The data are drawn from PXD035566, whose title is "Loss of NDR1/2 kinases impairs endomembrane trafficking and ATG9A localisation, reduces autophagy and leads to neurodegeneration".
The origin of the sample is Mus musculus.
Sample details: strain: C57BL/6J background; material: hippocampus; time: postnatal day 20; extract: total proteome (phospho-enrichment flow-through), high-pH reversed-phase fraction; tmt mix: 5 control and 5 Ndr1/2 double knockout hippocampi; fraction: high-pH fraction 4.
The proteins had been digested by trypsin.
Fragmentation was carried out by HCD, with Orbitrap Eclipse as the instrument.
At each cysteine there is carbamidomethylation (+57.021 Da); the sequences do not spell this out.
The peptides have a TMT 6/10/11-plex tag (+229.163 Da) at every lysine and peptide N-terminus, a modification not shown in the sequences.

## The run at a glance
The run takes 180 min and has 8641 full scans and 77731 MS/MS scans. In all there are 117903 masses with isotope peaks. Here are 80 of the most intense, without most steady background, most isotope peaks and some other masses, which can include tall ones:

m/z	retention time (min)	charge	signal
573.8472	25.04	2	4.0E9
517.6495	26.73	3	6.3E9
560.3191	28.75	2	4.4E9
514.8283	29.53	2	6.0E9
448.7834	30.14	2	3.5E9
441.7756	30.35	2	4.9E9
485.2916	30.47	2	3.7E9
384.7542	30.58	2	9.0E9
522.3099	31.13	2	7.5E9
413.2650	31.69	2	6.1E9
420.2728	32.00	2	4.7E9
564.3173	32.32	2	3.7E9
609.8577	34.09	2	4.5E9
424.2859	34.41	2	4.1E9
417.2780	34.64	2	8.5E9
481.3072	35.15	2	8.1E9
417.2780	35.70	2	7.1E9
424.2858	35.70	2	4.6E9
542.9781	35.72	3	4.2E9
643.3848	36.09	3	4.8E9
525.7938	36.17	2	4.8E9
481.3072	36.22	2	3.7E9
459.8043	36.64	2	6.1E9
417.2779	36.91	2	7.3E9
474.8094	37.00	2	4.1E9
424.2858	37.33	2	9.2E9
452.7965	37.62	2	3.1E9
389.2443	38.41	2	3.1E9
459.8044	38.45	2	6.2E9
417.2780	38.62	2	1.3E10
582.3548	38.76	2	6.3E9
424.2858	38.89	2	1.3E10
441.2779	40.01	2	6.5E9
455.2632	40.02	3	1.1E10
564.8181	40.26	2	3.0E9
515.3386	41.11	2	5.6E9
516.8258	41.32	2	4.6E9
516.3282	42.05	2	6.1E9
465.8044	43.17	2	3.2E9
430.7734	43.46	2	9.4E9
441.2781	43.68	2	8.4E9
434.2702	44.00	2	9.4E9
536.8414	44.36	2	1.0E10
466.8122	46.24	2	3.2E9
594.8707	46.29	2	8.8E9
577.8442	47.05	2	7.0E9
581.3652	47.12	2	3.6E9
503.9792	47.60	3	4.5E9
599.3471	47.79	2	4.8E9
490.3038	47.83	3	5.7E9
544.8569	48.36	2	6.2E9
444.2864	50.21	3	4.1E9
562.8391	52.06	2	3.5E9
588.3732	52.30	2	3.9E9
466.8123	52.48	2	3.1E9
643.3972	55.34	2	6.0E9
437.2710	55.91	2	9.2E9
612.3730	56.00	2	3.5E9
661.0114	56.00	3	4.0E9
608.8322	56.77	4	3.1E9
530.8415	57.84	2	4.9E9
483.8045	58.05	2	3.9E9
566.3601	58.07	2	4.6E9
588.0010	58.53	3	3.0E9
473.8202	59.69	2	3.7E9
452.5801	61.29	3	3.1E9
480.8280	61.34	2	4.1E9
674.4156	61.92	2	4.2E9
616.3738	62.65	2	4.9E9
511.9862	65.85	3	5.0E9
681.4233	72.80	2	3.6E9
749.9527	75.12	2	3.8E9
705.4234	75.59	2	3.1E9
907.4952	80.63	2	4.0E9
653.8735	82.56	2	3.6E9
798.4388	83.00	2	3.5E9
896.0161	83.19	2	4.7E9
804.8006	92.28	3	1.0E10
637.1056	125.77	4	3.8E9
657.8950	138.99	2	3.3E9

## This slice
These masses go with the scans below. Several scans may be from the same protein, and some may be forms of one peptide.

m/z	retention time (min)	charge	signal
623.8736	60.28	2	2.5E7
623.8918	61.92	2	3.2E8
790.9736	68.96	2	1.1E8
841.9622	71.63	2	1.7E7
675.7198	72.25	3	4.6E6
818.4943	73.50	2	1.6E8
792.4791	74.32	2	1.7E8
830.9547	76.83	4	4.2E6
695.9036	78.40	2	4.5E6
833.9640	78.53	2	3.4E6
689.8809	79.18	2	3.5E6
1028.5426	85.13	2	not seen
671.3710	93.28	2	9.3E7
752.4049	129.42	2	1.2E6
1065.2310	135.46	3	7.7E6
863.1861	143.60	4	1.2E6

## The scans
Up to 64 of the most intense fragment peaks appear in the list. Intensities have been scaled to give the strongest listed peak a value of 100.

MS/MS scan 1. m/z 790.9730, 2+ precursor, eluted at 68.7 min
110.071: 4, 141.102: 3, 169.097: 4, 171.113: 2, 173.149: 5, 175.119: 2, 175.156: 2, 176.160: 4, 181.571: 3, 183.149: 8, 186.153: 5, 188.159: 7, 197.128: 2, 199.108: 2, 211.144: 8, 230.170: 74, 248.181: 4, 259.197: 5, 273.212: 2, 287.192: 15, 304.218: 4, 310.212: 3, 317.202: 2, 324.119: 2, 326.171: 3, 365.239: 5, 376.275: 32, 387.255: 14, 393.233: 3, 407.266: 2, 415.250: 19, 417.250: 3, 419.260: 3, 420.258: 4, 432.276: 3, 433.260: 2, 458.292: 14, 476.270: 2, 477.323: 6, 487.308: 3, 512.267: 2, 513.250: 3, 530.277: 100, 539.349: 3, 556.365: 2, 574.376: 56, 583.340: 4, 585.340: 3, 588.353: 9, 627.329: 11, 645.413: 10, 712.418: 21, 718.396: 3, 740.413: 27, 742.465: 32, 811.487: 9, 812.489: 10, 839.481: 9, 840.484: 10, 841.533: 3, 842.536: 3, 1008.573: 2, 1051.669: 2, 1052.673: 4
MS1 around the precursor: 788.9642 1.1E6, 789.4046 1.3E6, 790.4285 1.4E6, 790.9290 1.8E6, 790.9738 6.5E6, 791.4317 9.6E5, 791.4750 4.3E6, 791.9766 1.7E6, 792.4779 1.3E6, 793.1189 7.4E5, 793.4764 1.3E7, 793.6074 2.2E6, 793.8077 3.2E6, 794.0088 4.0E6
Best hit: GQDPLVPAPTK (confidence 99%)
Peak identities: 376.275 = y(1) +K | 477.323 = y(2) +T | 574.376 = y(3) +P | 645.413 = y(4) +A | 742.465 = y(5) +P | 841.533 = y(6) +V | 1051.669 = y(8) +PL | 287.192 = b(1) +G | 415.250 = b(2) +Q | 530.277 = b(3) +D | 627.329 = b(4) +P | 740.413 = b(5) +L | 839.481 = b(6) +V | 556.365 = y(3)-H2O | 512.267 = b(3)-H2O | 513.250 = b(3)-NH3 | 259.197 = a(1) | 387.255 = a(2) | 712.418 = a(5) | 811.487 = a(6) | 141.102 = int. PA-CO | 169.097 = int. PA | 171.113 = int. PT-CO | 183.149 = int. PL-CO | 197.128 = int. VP | 199.108 = int. PT | 211.144 = int. PL | 310.212 = int. PLV | 326.171 = int. DPL | 407.266 = int. PLVP | 230.170 = intact tag

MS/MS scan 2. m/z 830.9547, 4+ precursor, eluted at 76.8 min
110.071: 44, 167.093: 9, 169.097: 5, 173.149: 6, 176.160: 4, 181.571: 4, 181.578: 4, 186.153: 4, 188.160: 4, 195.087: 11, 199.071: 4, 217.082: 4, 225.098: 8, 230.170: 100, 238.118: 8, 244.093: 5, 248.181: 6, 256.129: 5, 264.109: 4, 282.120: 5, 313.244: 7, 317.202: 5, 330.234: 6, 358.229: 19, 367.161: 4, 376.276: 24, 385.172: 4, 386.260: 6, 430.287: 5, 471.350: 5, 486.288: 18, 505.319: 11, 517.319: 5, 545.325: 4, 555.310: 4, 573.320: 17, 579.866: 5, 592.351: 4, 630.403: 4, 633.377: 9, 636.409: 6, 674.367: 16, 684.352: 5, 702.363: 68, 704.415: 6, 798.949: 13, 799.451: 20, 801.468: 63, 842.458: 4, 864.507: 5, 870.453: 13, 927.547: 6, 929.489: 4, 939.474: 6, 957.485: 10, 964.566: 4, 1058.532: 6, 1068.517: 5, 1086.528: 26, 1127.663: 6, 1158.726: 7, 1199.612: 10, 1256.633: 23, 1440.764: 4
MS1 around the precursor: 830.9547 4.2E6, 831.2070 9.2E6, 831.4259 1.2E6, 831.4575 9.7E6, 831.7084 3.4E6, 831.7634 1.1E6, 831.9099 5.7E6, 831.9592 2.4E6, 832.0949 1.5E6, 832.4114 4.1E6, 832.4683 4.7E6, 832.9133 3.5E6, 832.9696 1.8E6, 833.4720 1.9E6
Best hit: QQSEPASELGHSLNENVLKPAQEK (confidence 99%)
Peak identities: 376.276 = y(1) +K | 505.319 = y(2) +E | 633.377 = y(3) +Q | 704.415 = y(4) +A | 801.468 = y(5) +P | 1158.726 = y(6) +K | 579.866 = y(6)++ | 636.409 = y(7)++ +L | 864.507 = y(11)++ | 964.566 = y(13)++ +SL | 358.229 = b(1) +Q | 486.288 = b(2) +Q | 573.320 = b(3) +S | 702.363 = b(4) +E | 870.453 = b(6) +PA | 957.485 = b(7) +S | 1086.528 = b(8) +E | 1199.612 = b(9) +L | 1256.633 = b(10) +G | 555.310 = b(3)-H2O | 684.352 = b(4)-H2O | 939.474 = b(7)-H2O | 1068.517 = b(8)-H2O | 330.234 = a(1) | 545.325 = a(3) | 674.367 = a(4) | 842.458 = a(6) | 929.489 = a(7) | 1058.532 = a(8) | 167.093 = int. GH-CO | 169.097 = int. PA | 195.087 = int. GH | 199.071 = int. SE-H2O | 217.082 = int. SE | 225.098 = int. HS | 238.118 = int. PAS-H2O | 244.093 = int. NE | 256.129 = int. PAS | 264.109 = int. GHS-H2O | 282.120 = int. GHS | 385.172 = int. SEPA | 471.350 = int. LK | 110.071 = imm(H) | 230.170 = intact tag

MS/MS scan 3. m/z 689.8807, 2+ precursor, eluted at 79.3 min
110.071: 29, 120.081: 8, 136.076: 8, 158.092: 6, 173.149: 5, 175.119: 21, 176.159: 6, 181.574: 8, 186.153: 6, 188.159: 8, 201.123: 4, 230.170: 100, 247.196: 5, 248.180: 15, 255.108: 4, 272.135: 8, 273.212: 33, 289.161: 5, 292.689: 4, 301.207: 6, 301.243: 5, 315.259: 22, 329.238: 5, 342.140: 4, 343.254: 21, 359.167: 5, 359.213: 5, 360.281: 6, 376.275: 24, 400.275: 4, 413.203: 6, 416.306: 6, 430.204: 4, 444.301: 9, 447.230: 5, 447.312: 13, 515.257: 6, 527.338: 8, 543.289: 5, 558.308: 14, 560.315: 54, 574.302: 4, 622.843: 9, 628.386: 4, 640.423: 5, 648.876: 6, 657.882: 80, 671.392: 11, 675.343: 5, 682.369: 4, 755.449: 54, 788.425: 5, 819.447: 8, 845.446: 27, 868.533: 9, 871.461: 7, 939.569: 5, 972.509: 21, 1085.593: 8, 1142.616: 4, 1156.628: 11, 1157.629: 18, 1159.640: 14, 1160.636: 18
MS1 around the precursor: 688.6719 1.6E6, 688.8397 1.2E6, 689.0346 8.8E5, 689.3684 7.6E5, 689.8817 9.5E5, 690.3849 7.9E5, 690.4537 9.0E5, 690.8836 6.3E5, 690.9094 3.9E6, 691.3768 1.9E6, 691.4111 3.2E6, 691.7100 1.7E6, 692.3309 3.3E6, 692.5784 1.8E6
Best hit: LTM(+15.99)LDIASNR (confidence 99%)
Peak identities: 175.119 = y(1) +R | 289.161 = y(2) +N | 447.230 = y(4) +AS | 560.315 = y(5) +I | 675.343 = y(6) +D | 788.425 = y(7) +L | 343.254 = b(1) +L | 444.301 = b(2) +T | 819.447 = b(5) +M(+15.99)LD | 158.092 = y(1)-NH3 | 272.135 = y(2)-NH3 | 359.167 = y(3)-NH3 | 430.204 = y(4)-NH3 | 543.289 = y(5)-NH3 | 871.461 = y(8)-CH4SO | 972.509 = y(9)-CH4SO | 527.338 = b(3)-CH4SO | 640.423 = b(4)-CH4SO | 755.449 = b(5)-CH4SO | 868.533 = b(6)-CH4SO | 939.569 = b(7)-CH4SO | 315.259 = a(1) | 416.306 = a(2) | 657.882 = prec-CH4SO++ | 230.170 = intact tag

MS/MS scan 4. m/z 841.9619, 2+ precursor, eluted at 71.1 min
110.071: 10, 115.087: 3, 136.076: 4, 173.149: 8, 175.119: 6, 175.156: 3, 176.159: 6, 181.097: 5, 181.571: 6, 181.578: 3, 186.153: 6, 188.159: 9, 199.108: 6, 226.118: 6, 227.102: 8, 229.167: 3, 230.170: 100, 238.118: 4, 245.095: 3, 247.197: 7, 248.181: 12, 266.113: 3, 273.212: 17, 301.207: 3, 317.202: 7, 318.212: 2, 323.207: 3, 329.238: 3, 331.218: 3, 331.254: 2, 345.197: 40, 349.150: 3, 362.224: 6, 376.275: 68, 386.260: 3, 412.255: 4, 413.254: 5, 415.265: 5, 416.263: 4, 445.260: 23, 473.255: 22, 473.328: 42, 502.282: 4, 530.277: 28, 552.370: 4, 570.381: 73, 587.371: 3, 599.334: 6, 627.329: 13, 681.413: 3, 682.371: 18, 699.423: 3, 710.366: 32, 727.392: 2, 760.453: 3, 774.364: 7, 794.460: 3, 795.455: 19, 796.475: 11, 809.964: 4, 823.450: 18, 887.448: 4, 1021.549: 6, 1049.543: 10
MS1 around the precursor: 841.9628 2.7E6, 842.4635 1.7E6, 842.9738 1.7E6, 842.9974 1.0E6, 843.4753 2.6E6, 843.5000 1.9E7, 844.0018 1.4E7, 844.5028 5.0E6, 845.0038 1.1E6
Best hit: DQGPM(+15.99)LPEPPK (confidence 99%)
Peak identities: 376.275 = y(1) +K | 473.328 = y(2) +P | 570.381 = y(3) +P | 699.423 = y(4) +E | 796.475 = y(5) +P | 345.197 = b(1) +D | 473.255 = b(2) +Q | 530.277 = b(3) +G | 627.329 = b(4) +P | 774.364 = b(5) +M(+15.99) | 887.448 = b(6) +L | 552.370 = y(3)-H2O | 681.413 = y(4)-H2O | 710.366 = b(5)-CH4SO | 823.450 = b(6)-CH4SO | 1049.543 = b(8)-CH4SO | 317.202 = a(1) | 445.260 = a(2) | 502.282 = a(3) | 599.334 = a(4) | 809.964 = prec-CH4SO++ | 199.108 = int. PE-CO | 227.102 = int. PE | 245.095 = int. PM(+15.99) | 230.170 = intact tag

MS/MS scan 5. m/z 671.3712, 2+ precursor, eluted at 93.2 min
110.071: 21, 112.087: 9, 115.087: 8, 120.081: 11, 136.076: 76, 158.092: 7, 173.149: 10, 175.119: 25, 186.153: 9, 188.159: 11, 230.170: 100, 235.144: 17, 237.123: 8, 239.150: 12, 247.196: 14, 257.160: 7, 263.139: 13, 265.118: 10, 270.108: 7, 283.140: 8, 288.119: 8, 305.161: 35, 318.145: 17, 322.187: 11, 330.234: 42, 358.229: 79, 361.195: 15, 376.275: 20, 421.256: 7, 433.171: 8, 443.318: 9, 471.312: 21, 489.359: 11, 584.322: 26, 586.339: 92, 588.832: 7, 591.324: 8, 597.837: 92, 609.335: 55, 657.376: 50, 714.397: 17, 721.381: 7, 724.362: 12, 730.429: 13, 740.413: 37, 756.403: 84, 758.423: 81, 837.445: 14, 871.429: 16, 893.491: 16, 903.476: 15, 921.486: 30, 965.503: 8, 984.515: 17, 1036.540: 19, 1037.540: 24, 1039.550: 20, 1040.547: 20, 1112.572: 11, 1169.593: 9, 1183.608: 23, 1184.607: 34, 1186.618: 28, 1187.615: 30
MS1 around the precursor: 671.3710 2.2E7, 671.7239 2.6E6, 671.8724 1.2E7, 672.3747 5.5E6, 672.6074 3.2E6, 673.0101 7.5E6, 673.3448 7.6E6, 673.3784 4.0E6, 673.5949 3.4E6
Best hit: QIDATYVRF (confidence 99%)
Peak identities: 322.187 = y(2) +RF | 421.256 = y(3) +V | 584.322 = y(4) +Y | 756.403 = y(6) +AT | 871.429 = y(7) +D | 984.515 = y(8) +I | 358.229 = b(1) +Q | 471.312 = b(2) +I | 586.339 = b(3) +D | 657.376 = b(4) +A | 758.423 = b(5) +T | 921.486 = b(6) +Y | 588.832 = b(8)++ +VR | 305.161 = y(2)-NH3 | 740.413 = b(5)-H2O | 903.476 = b(6)-H2O | 330.234 = a(1) | 443.318 = a(2) | 730.429 = a(5) | 893.491 = a(6) | 235.144 = int. YV-CO | 237.123 = int. TY-CO | 263.139 = int. YV | 265.118 = int. TY | 270.108 = int. DAT-H2O | 288.119 = int. DAT | 112.087 = imm(R-NH3) | 120.081 = imm(F) | 136.076 = imm(Y) | 230.170 = intact tag

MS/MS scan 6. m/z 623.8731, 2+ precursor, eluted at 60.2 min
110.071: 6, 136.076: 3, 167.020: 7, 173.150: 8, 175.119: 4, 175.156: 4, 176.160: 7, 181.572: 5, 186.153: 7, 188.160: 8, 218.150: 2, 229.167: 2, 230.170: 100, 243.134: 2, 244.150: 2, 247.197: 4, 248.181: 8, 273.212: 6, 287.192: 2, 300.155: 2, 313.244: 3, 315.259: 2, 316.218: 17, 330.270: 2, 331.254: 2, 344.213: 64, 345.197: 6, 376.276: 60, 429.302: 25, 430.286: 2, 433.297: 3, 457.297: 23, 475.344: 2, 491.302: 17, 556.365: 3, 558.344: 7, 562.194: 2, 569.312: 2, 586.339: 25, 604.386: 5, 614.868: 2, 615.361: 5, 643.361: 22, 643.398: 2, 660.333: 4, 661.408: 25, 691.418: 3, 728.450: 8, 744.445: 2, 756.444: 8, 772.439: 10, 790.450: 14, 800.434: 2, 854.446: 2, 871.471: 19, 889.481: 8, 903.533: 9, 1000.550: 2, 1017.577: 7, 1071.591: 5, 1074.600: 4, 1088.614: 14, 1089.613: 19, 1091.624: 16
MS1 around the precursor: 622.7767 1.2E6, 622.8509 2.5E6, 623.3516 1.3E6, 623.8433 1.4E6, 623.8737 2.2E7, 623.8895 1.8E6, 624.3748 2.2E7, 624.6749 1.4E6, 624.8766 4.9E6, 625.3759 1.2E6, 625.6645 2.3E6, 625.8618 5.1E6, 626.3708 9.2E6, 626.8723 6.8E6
Best hit: NIEGIDK (confidence 99%)
Peak identities: 376.276 = y(1) +K | 491.302 = y(2) +D | 604.386 = y(3) +I | 661.408 = y(4) +G | 790.450 = y(5) +E | 903.533 = y(6) +I | 344.213 = b(1) +N | 457.297 = b(2) +I | 586.339 = b(3) +E | 643.361 = b(4) +G | 756.444 = b(5) +I | 871.471 = b(6) +D | 643.398 = y(4)-H2O | 772.439 = y(5)-H2O | 569.312 = b(3)-NH3 | 854.446 = b(6)-NH3 | 316.218 = a(1) | 429.302 = a(2) | 558.344 = a(3) | 728.450 = a(5) | 614.868 = prec-H2O++ | 615.361 = prec-NH3++ | 243.134 = int. IE | 300.155 = int. IEG | 230.170 = intact tag

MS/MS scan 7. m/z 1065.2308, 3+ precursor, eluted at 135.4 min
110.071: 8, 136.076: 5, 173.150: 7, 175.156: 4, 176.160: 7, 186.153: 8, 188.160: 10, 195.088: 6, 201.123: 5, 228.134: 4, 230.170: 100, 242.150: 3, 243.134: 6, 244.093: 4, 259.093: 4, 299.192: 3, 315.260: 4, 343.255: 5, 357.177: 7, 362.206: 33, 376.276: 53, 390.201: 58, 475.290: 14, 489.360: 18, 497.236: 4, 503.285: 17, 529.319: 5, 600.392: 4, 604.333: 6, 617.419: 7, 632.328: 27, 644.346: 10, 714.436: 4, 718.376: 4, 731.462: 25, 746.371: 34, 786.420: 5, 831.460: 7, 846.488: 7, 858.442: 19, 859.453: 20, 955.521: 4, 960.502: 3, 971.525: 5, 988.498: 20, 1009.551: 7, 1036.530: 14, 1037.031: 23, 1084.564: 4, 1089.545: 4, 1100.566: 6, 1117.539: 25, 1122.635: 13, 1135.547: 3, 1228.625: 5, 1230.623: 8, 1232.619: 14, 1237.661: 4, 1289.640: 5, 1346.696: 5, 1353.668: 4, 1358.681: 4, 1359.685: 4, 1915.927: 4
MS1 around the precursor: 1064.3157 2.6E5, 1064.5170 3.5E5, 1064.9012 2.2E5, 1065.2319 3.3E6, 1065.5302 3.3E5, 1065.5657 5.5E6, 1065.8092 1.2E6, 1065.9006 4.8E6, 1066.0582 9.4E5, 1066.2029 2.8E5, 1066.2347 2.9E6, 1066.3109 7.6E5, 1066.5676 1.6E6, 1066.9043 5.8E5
Best hit: CIENLEELQSLRELDLYDNQIK (confidence 99%)
Peak identities: 376.276 = y(1) +K | 489.360 = y(2) +I | 617.419 = y(3) +Q | 731.462 = y(4) +N | 846.488 = y(5) +D | 1009.551 = y(6) +Y | 1122.635 = y(7) +L | 1237.661 = y(8) +D | 390.201 = b(1) +C | 503.285 = b(2) +I | 632.328 = b(3) +E | 746.371 = b(4) +N | 859.453 = b(5) +L | 988.498 = b(6) +E | 1117.539 = b(7) +E | 1230.623 = b(8) +L | 1358.681 = b(9) +Q | 1036.530 = b(15)++ | 600.392 = y(3)-NH3 | 714.436 = y(4)-NH3 | 1084.564 = b(16)-NH3++ | 362.206 = a(1) | 475.290 = a(2) | 604.333 = a(3) | 718.376 = a(4) | 831.460 = a(5) | 960.502 = a(6) | 1089.545 = a(7) | 201.123 = int. SL | 228.134 = int. NL | 242.150 = int. LQ | 243.134 = int. IE | 244.093 = int. EN | 259.093 = int. EE | 357.177 = int. IEN | 136.076 = imm(Y) | 230.170 = intact tag | 1037.031 = b(15)++ M+1 | 1359.685 = b(9) M+1
Apparently also in the isolation window: LADDVDLEQVANETHGHVGADLAALCSEAALQAIRK/4 at m/z 1065.56, with 529.319 = b(3) | 644.346 = b(4) | 858.442 = b(6) | 971.525 = b(7) | 1100.566 = b(8) | 1228.625 = b(9)

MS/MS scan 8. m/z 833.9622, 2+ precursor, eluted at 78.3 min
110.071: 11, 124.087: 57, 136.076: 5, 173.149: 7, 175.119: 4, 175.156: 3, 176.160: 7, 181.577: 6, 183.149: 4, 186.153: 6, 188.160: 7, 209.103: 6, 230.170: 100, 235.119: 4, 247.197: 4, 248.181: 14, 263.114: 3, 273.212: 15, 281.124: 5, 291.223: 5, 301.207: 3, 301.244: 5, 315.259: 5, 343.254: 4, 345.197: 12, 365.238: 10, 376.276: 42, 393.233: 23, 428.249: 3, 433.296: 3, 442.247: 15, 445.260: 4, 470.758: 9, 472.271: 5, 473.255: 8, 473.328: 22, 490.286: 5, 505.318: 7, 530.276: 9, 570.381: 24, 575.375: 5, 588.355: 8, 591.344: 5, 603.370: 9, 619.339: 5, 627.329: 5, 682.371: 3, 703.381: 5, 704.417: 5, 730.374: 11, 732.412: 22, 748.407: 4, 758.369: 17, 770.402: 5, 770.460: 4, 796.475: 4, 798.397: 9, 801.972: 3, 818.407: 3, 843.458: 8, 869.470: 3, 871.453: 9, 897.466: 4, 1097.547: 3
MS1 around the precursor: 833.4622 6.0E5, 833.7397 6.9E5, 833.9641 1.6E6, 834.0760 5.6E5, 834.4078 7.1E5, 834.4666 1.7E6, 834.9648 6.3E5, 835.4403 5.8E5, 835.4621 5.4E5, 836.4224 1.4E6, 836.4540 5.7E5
Relative to scan 4, this peptide measures about 16.00 Da lighter. The peaks in common include that scan's b(1), b(2), b(3), b(4), y(1), y(2), y(3) and y(5). Moved by the same mass: that scan's b(5) to 758.369, b(6) to 871.453.
Best hit: DQGPMLPEPPK (confidence 99%)
Peak identities: 376.276 = y(1) +K | 473.328 = y(2) +P | 570.381 = y(3) +P | 796.475 = y(5) +PE | 345.197 = b(1) +D | 473.255 = b(2) +Q | 530.276 = b(3) +G | 627.329 = b(4) +P | 758.369 = b(5) +M | 871.453 = b(6) +L | 1097.547 = b(8) +PE | 445.260 = a(2) | 730.374 = a(5) | 843.458 = a(6) | 230.170 = intact tag

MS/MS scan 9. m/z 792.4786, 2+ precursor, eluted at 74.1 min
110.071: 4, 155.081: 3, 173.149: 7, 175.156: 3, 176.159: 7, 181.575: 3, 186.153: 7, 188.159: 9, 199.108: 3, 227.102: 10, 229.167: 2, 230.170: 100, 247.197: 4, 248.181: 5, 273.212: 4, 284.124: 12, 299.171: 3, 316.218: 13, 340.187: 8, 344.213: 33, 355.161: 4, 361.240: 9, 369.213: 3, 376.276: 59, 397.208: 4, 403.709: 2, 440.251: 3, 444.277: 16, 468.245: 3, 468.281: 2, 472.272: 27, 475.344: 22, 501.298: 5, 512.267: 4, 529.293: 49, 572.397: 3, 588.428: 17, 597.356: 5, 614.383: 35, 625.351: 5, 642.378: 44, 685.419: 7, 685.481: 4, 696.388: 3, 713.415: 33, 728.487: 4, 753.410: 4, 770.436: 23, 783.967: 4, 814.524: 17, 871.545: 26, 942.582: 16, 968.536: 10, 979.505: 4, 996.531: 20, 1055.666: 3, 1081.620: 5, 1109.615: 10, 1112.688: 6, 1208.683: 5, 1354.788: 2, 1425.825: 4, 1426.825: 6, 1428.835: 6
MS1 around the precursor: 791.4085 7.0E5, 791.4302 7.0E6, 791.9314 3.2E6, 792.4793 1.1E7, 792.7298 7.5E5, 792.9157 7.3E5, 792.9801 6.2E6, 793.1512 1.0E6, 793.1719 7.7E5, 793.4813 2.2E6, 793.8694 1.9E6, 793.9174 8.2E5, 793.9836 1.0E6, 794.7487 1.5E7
Best hit: NQGLAGPELVK (confidence 99%)
Peak identities: 376.276 = y(1) +K | 475.344 = y(2) +V | 588.428 = y(3) +L | 814.524 = y(5) +PE | 871.545 = y(6) +G | 942.582 = y(7) +A | 1055.666 = y(8) +L | 1112.688 = y(9) +G | 344.213 = b(1) +N | 472.272 = b(2) +Q | 529.293 = b(3) +G | 642.378 = b(4) +L | 713.415 = b(5) +A | 770.436 = b(6) +G | 996.531 = b(8) +PE | 1109.615 = b(9) +L | 1208.683 = b(10) +V | 512.267 = b(3)-NH3 | 625.351 = b(4)-NH3 | 696.388 = b(5)-NH3 | 753.410 = b(6)-NH3 | 979.505 = b(8)-NH3 | 316.218 = a(1) | 444.277 = a(2) | 501.298 = a(3) | 614.383 = a(4) | 685.419 = a(5) | 968.536 = a(8) | 1081.620 = a(9) | 783.967 = prec-NH3++ | 155.081 = int. GP | 199.108 = int. PE-CO | 227.102 = int. PE | 284.124 = int. GPE | 299.171 = int. QGL | 340.187 = int. PEL | 355.161 = int. AGPE | 397.208 = int. GPEL | 230.170 = intact tag

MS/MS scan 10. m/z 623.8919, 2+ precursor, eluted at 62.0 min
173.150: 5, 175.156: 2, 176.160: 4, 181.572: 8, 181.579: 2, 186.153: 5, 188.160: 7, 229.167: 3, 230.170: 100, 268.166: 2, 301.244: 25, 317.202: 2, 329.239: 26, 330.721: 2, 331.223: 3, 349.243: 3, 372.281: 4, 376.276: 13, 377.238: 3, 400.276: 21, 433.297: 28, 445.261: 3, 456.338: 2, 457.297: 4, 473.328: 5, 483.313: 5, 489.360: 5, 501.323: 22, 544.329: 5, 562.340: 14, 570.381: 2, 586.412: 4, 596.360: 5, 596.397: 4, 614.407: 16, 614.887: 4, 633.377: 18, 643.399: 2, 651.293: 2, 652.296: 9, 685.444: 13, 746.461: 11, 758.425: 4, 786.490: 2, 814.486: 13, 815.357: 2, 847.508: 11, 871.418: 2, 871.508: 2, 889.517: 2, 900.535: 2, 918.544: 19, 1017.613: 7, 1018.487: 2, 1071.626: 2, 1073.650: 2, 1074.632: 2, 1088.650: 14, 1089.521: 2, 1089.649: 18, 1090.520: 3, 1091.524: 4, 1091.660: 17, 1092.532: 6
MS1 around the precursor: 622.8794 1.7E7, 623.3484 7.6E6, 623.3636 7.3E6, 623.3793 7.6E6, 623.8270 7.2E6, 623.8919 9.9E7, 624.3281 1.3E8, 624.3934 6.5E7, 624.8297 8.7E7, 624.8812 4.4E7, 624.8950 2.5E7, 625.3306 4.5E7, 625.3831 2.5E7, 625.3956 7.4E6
Best hit: VATLAEGK (confidence 99%)
Peak identities: 376.276 = y(1) +K | 433.297 = y(2) +G | 562.340 = y(3) +E | 633.377 = y(4) +A | 746.461 = y(5) +L | 847.508 = y(6) +T | 918.544 = y(7) +A | 329.239 = b(1) +V | 400.276 = b(2) +A | 501.323 = b(3) +T | 614.407 = b(4) +L | 685.444 = b(5) +A | 814.486 = b(6) +E | 871.508 = b(7) +G | 544.329 = y(3)-H2O | 900.535 = y(7)-H2O | 483.313 = b(3)-H2O | 596.397 = b(4)-H2O | 301.244 = a(1) | 372.281 = a(2) | 473.328 = a(3) | 586.412 = a(4) | 786.490 = a(6) | 614.887 = prec-H2O++ | 230.170 = intact tag

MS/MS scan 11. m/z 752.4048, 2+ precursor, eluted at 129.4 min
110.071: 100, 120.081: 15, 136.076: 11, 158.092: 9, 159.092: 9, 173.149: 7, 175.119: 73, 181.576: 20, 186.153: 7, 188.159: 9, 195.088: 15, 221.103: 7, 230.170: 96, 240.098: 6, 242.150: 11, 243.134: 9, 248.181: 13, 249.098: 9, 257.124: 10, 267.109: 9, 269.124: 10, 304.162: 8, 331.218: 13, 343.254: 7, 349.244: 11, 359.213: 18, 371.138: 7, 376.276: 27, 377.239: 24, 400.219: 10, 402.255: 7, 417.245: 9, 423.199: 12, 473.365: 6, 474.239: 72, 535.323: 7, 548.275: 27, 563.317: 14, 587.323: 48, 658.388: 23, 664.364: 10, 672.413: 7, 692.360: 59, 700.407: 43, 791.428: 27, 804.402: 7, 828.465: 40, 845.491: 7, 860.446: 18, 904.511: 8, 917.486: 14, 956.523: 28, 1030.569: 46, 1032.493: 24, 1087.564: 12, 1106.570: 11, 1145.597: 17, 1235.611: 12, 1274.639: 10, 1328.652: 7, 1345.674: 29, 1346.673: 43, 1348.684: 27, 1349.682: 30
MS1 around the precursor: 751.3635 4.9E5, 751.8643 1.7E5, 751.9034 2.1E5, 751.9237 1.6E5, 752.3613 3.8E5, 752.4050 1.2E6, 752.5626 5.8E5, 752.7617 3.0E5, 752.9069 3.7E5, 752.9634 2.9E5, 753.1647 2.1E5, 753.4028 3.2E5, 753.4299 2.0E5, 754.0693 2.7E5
Best hit: EDLLQQMLER (confidence 99%)
Peak identities: 175.119 = y(1) +R | 304.162 = y(2) +E | 417.245 = y(3) +L | 804.402 = y(6) +QQM | 917.486 = y(7) +L | 1030.569 = y(8) +L | 1145.597 = y(9) +D | 359.213 = b(1) +E | 474.239 = b(2) +D | 587.323 = b(3) +L | 700.407 = b(4) +L | 828.465 = b(5) +Q | 956.523 = b(6) +Q | 1087.564 = b(7) +M | 158.092 = y(1)-NH3 | 400.219 = y(3)-NH3 | 331.218 = a(1) | 672.413 = a(4) | 230.170 = intact tag

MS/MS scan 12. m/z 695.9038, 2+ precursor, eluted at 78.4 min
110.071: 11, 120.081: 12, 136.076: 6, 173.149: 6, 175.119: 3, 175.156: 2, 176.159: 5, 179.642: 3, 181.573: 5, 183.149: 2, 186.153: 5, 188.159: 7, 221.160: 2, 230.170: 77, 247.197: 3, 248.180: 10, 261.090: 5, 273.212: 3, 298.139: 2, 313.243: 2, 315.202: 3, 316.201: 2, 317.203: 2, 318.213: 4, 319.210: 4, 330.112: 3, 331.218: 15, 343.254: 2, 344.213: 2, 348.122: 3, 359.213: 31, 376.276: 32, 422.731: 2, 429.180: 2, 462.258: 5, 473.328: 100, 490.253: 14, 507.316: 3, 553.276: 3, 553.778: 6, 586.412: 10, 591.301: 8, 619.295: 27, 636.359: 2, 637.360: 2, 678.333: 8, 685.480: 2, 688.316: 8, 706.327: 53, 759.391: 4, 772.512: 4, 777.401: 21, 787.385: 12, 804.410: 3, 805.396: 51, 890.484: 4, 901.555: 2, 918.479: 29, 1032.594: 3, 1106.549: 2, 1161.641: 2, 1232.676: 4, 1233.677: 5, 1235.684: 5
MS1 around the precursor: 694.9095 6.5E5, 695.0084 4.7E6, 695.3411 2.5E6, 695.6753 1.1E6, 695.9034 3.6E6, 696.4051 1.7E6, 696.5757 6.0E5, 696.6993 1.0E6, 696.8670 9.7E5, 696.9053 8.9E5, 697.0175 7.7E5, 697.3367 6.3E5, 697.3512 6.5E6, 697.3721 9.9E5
Best hit: EMESVIPK (confidence 99%)
Peak identities: 376.276 = y(1) +K | 473.328 = y(2) +P | 586.412 = y(3) +I | 685.480 = y(4) +V | 772.512 = y(5) +S | 901.555 = y(6) +E | 1032.594 = y(7) +M | 359.213 = b(1) +E | 490.253 = b(2) +M | 619.295 = b(3) +E | 706.327 = b(4) +S | 805.396 = b(5) +V | 918.479 = b(6) +I | 688.316 = b(4)-H2O | 787.385 = b(5)-H2O | 331.218 = a(1) | 462.258 = a(2) | 591.301 = a(3) | 678.333 = a(4) | 777.401 = a(5) | 890.484 = a(6) | 261.090 = int. ME | 330.112 = int. MES-H2O | 348.122 = int. MES | 230.170 = intact tag

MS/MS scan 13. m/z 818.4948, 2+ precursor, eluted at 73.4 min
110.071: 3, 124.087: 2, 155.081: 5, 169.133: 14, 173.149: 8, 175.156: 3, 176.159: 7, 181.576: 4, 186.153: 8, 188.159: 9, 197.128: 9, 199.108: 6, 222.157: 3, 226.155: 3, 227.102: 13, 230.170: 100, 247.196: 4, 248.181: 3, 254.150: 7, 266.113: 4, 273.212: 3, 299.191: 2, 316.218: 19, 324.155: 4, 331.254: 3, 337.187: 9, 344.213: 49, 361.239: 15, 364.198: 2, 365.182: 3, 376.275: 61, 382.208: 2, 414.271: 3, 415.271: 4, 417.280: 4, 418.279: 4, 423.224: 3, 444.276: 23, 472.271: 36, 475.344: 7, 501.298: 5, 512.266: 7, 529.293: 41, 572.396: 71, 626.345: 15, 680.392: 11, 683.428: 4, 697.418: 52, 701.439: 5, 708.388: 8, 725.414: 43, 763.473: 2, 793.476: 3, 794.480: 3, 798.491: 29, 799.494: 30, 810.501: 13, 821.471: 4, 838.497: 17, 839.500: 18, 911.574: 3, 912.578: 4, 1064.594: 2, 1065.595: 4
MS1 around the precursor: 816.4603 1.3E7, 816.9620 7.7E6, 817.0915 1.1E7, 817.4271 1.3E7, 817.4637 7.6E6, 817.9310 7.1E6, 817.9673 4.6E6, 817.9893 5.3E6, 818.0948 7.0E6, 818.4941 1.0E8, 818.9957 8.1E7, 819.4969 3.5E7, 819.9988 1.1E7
Best hit: NQGPVIPEPVK (confidence 99%)
Peak identities: 376.275 = y(1) +K | 475.344 = y(2) +V | 572.396 = y(3) +P | 701.439 = y(4) +E | 798.491 = y(5) +P | 911.574 = y(6) +I | 344.213 = b(1) +N | 472.271 = b(2) +Q | 529.293 = b(3) +G | 626.345 = b(4) +P | 725.414 = b(5) +V | 838.497 = b(6) +I | 1064.594 = b(8) +PE | 683.428 = y(4)-H2O | 512.266 = b(3)-NH3 | 708.388 = b(5)-NH3 | 821.471 = b(6)-NH3 | 316.218 = a(1) | 444.276 = a(2) | 501.298 = a(3) | 697.418 = a(5) | 810.501 = a(6) | 155.081 = int. GP | 169.133 = int. PV-CO | 197.128 = int. PV | 199.108 = int. PE-CO | 227.102 = int. PE | 254.150 = int. GPV | 324.155 = int. PEP | 382.208 = int. QGPV | 423.224 = int. PEPV | 230.170 = intact tag | 799.494 = y(5) M+1 | 839.500 = b(6) M+1

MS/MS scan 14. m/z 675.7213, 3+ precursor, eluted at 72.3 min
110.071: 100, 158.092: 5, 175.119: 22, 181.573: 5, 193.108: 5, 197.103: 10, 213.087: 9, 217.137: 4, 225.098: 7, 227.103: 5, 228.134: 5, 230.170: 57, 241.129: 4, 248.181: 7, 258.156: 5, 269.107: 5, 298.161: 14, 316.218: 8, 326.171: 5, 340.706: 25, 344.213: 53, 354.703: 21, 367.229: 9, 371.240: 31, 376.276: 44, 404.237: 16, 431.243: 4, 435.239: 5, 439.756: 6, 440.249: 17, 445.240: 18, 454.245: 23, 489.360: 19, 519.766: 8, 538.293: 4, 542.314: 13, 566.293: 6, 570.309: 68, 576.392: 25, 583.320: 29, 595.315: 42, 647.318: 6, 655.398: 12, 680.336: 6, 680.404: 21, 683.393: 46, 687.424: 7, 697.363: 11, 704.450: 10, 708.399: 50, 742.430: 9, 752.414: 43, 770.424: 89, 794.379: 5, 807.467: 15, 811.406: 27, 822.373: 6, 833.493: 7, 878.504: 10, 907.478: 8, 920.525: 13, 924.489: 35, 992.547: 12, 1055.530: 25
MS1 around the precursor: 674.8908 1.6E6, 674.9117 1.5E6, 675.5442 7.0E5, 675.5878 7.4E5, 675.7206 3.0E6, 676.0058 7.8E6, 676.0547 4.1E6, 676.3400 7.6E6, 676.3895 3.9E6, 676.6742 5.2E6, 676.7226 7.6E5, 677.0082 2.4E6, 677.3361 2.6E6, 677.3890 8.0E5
Best hit: HGGGGIVANLSEQSLK (confidence 99%)
Peak identities: 376.276 = y(1) +K | 489.360 = y(2) +L | 576.392 = y(3) +S | 704.450 = y(4) +Q | 833.493 = y(5) +E | 920.525 = y(6) +S | 367.229 = b(1) +H | 538.293 = b(4) +GGG | 595.315 = b(5) +G | 298.161 = b(5)++ | 708.399 = b(6) +I | 354.703 = b(6)++ | 807.467 = b(7) +V | 404.237 = b(7)++ | 878.504 = b(8) +A | 439.756 = b(8)++ | 992.547 = b(9) +N | 687.424 = y(4)-NH3 | 344.213 = y(4)-NH3++ | 680.404 = a(6) | 228.134 = int. GGI | 110.071 = imm(H) | 230.170 = intact tag
Apparently also in the isolation window: NPEISHMLNNPDIM(+15.99)R/3 at m/z 676.01, with 175.119 = y(1) | 435.239 = y(3) | 570.309 = b(3) | 647.318 = y(5) | 683.393 = b(4) | 770.424 = b(5) | 907.478 = b(6)

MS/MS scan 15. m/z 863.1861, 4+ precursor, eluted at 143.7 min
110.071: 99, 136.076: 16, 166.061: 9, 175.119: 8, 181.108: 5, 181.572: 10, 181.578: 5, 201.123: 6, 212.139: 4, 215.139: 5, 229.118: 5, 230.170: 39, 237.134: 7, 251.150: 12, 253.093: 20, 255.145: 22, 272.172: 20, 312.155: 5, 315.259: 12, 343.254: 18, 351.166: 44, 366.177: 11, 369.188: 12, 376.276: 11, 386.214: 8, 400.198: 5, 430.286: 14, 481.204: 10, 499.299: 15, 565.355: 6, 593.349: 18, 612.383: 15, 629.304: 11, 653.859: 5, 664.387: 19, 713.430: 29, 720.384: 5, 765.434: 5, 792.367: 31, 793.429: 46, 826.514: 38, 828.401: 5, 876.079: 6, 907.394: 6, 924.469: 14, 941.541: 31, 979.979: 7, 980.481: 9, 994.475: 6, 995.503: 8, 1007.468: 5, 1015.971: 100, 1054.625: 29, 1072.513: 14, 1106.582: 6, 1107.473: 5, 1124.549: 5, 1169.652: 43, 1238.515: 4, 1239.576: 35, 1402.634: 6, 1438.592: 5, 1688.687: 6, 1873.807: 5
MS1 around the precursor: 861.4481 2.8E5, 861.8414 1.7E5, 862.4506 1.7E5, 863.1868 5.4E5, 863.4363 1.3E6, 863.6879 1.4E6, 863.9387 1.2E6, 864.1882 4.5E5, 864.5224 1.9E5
Best hit: LSYAEMAEDYPRYPDIHDLDLTLLNPR (confidence 99%)
Peak identities: 175.119 = y(1) +R | 272.172 = y(2) +P | 386.214 = y(3) +N | 499.299 = y(4) +L | 612.383 = y(5) +L | 713.430 = y(6) +T | 826.514 = y(7) +L | 941.541 = y(8) +D | 1054.625 = y(9) +L | 1169.652 = y(10) +D | 653.859 = y(11)++ +H | 343.254 = b(1) +L | 430.286 = b(2) +S | 593.349 = b(3) +Y | 664.387 = b(4) +A | 793.429 = b(5) +E | 924.469 = b(6) +M | 995.503 = b(7) +A | 1124.549 = b(8) +E | 1239.576 = b(9) +D | 1402.634 = b(10) +Y | 828.401 = b(12)++ +PR | 1015.971 = b(15)++ +YPD | 1072.513 = b(16)++ +I | 255.145 = y(2)-NH3 | 369.188 = y(3)-NH3 | 315.259 = a(1) | 565.355 = a(3) | 765.434 = a(5) | 201.123 = int. DI-CO | 215.139 = int. LT | 229.118 = int. DI | 251.150 = int. IH | 253.093 = int. HD | 366.177 = int. DIH | 481.204 = int. DIHD | 629.304 = int. PRYPD | 110.071 = imm(H) | 136.076 = imm(Y) | 230.170 = intact tag

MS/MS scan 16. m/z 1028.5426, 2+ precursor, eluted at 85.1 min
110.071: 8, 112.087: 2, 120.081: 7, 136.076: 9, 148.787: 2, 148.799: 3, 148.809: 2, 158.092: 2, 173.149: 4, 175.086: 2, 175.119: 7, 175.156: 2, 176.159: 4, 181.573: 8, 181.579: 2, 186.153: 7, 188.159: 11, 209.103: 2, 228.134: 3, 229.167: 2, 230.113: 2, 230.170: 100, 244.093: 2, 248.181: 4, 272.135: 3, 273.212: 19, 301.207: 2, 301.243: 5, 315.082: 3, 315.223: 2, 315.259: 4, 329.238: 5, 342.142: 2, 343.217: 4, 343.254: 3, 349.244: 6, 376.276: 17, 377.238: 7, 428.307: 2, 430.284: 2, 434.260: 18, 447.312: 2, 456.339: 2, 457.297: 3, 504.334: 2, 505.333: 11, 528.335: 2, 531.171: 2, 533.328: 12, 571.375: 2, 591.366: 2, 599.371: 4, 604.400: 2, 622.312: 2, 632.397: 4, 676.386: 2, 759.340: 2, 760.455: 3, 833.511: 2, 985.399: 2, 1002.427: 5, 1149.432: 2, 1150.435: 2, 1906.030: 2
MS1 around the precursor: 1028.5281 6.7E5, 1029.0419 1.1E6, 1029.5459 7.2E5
Best hit: FGVVQTSVEECSQK (confidence 99%)
Peak identities: 376.276 = y(1) +K | 504.334 = y(2) +Q | 591.366 = y(3) +S | 377.238 = b(1) +F | 434.260 = b(2) +G | 533.328 = b(3) +V | 632.397 = b(4) +V | 760.455 = b(5) +Q | 349.244 = a(1) | 505.333 = a(3) | 604.400 = a(4) | 120.081 = imm(F) | 230.170 = intact tag

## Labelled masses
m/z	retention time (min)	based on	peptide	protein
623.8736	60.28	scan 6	NIEGIDK	Ppp1r7
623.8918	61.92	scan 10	VATLAEGK	Arfgap1
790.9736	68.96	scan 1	GQDPLVPAPTK	Map6
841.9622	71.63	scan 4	DQGPM(+15.99)LPEPPK	Map6
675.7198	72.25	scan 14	HGGGGIVANLSEQSLK	Ppp1r7
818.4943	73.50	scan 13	NQGPVIPEPVK	Map6
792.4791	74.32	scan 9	NQGLAGPELVK	Map6
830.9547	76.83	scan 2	QQSEPASELGHSLNENVLKPAQEK	Arfgap1
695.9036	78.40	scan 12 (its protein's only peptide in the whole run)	EMESVIPK	Osbpl1a (rests on one peptide)
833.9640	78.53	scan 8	DQGPMLPEPPK	Map6
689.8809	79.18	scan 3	LTM(+15.99)LDIASNR	Ppp1r7
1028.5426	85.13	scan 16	FGVVQTSVEECSQK	Clcn6
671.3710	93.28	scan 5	QIDATYVRF	Ppp1r7
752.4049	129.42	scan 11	EDLLQQMLER	Clcn6
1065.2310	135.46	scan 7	CIENLEELQSLRELDLYDNQIK	Ppp1r7
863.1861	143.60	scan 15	LSYAEMAEDYPRYPDIHDLDLTLLNPR	Clcn6

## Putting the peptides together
- Scans 1, 4, 8, 9 and 13: 4 peptides of Microtubule-associated protein 6 (Map6, Q7TSJ2). These scans cover residues 762-772, 797-807, 819-829 and 852-862 of its 906 residues.
- Scans 2 and 10: 2 peptides of ADP-ribosylation factor GTPase-activating protein 1 (Arfgap1, V9GXM1). These scans cover residues 115-122 and 245-268 of its 424 residues.
- Scans 3, 5, 6, 7 and 14: 5 peptides of Protein phosphatase 1 regulatory subunit 7 (Ppp1r7, Q3UM45). These scans cover residues 35-50, 113-134, 157-163, 277-286 and 353-361 of its 361 residues.
- Scans 11, 15 and 16: 3 peptides of H(+)/Cl(-) exchange transporter 6 (Clcn6, O35454). These scans cover residues 110-123, 704-713 and 773-799 of its 870 residues.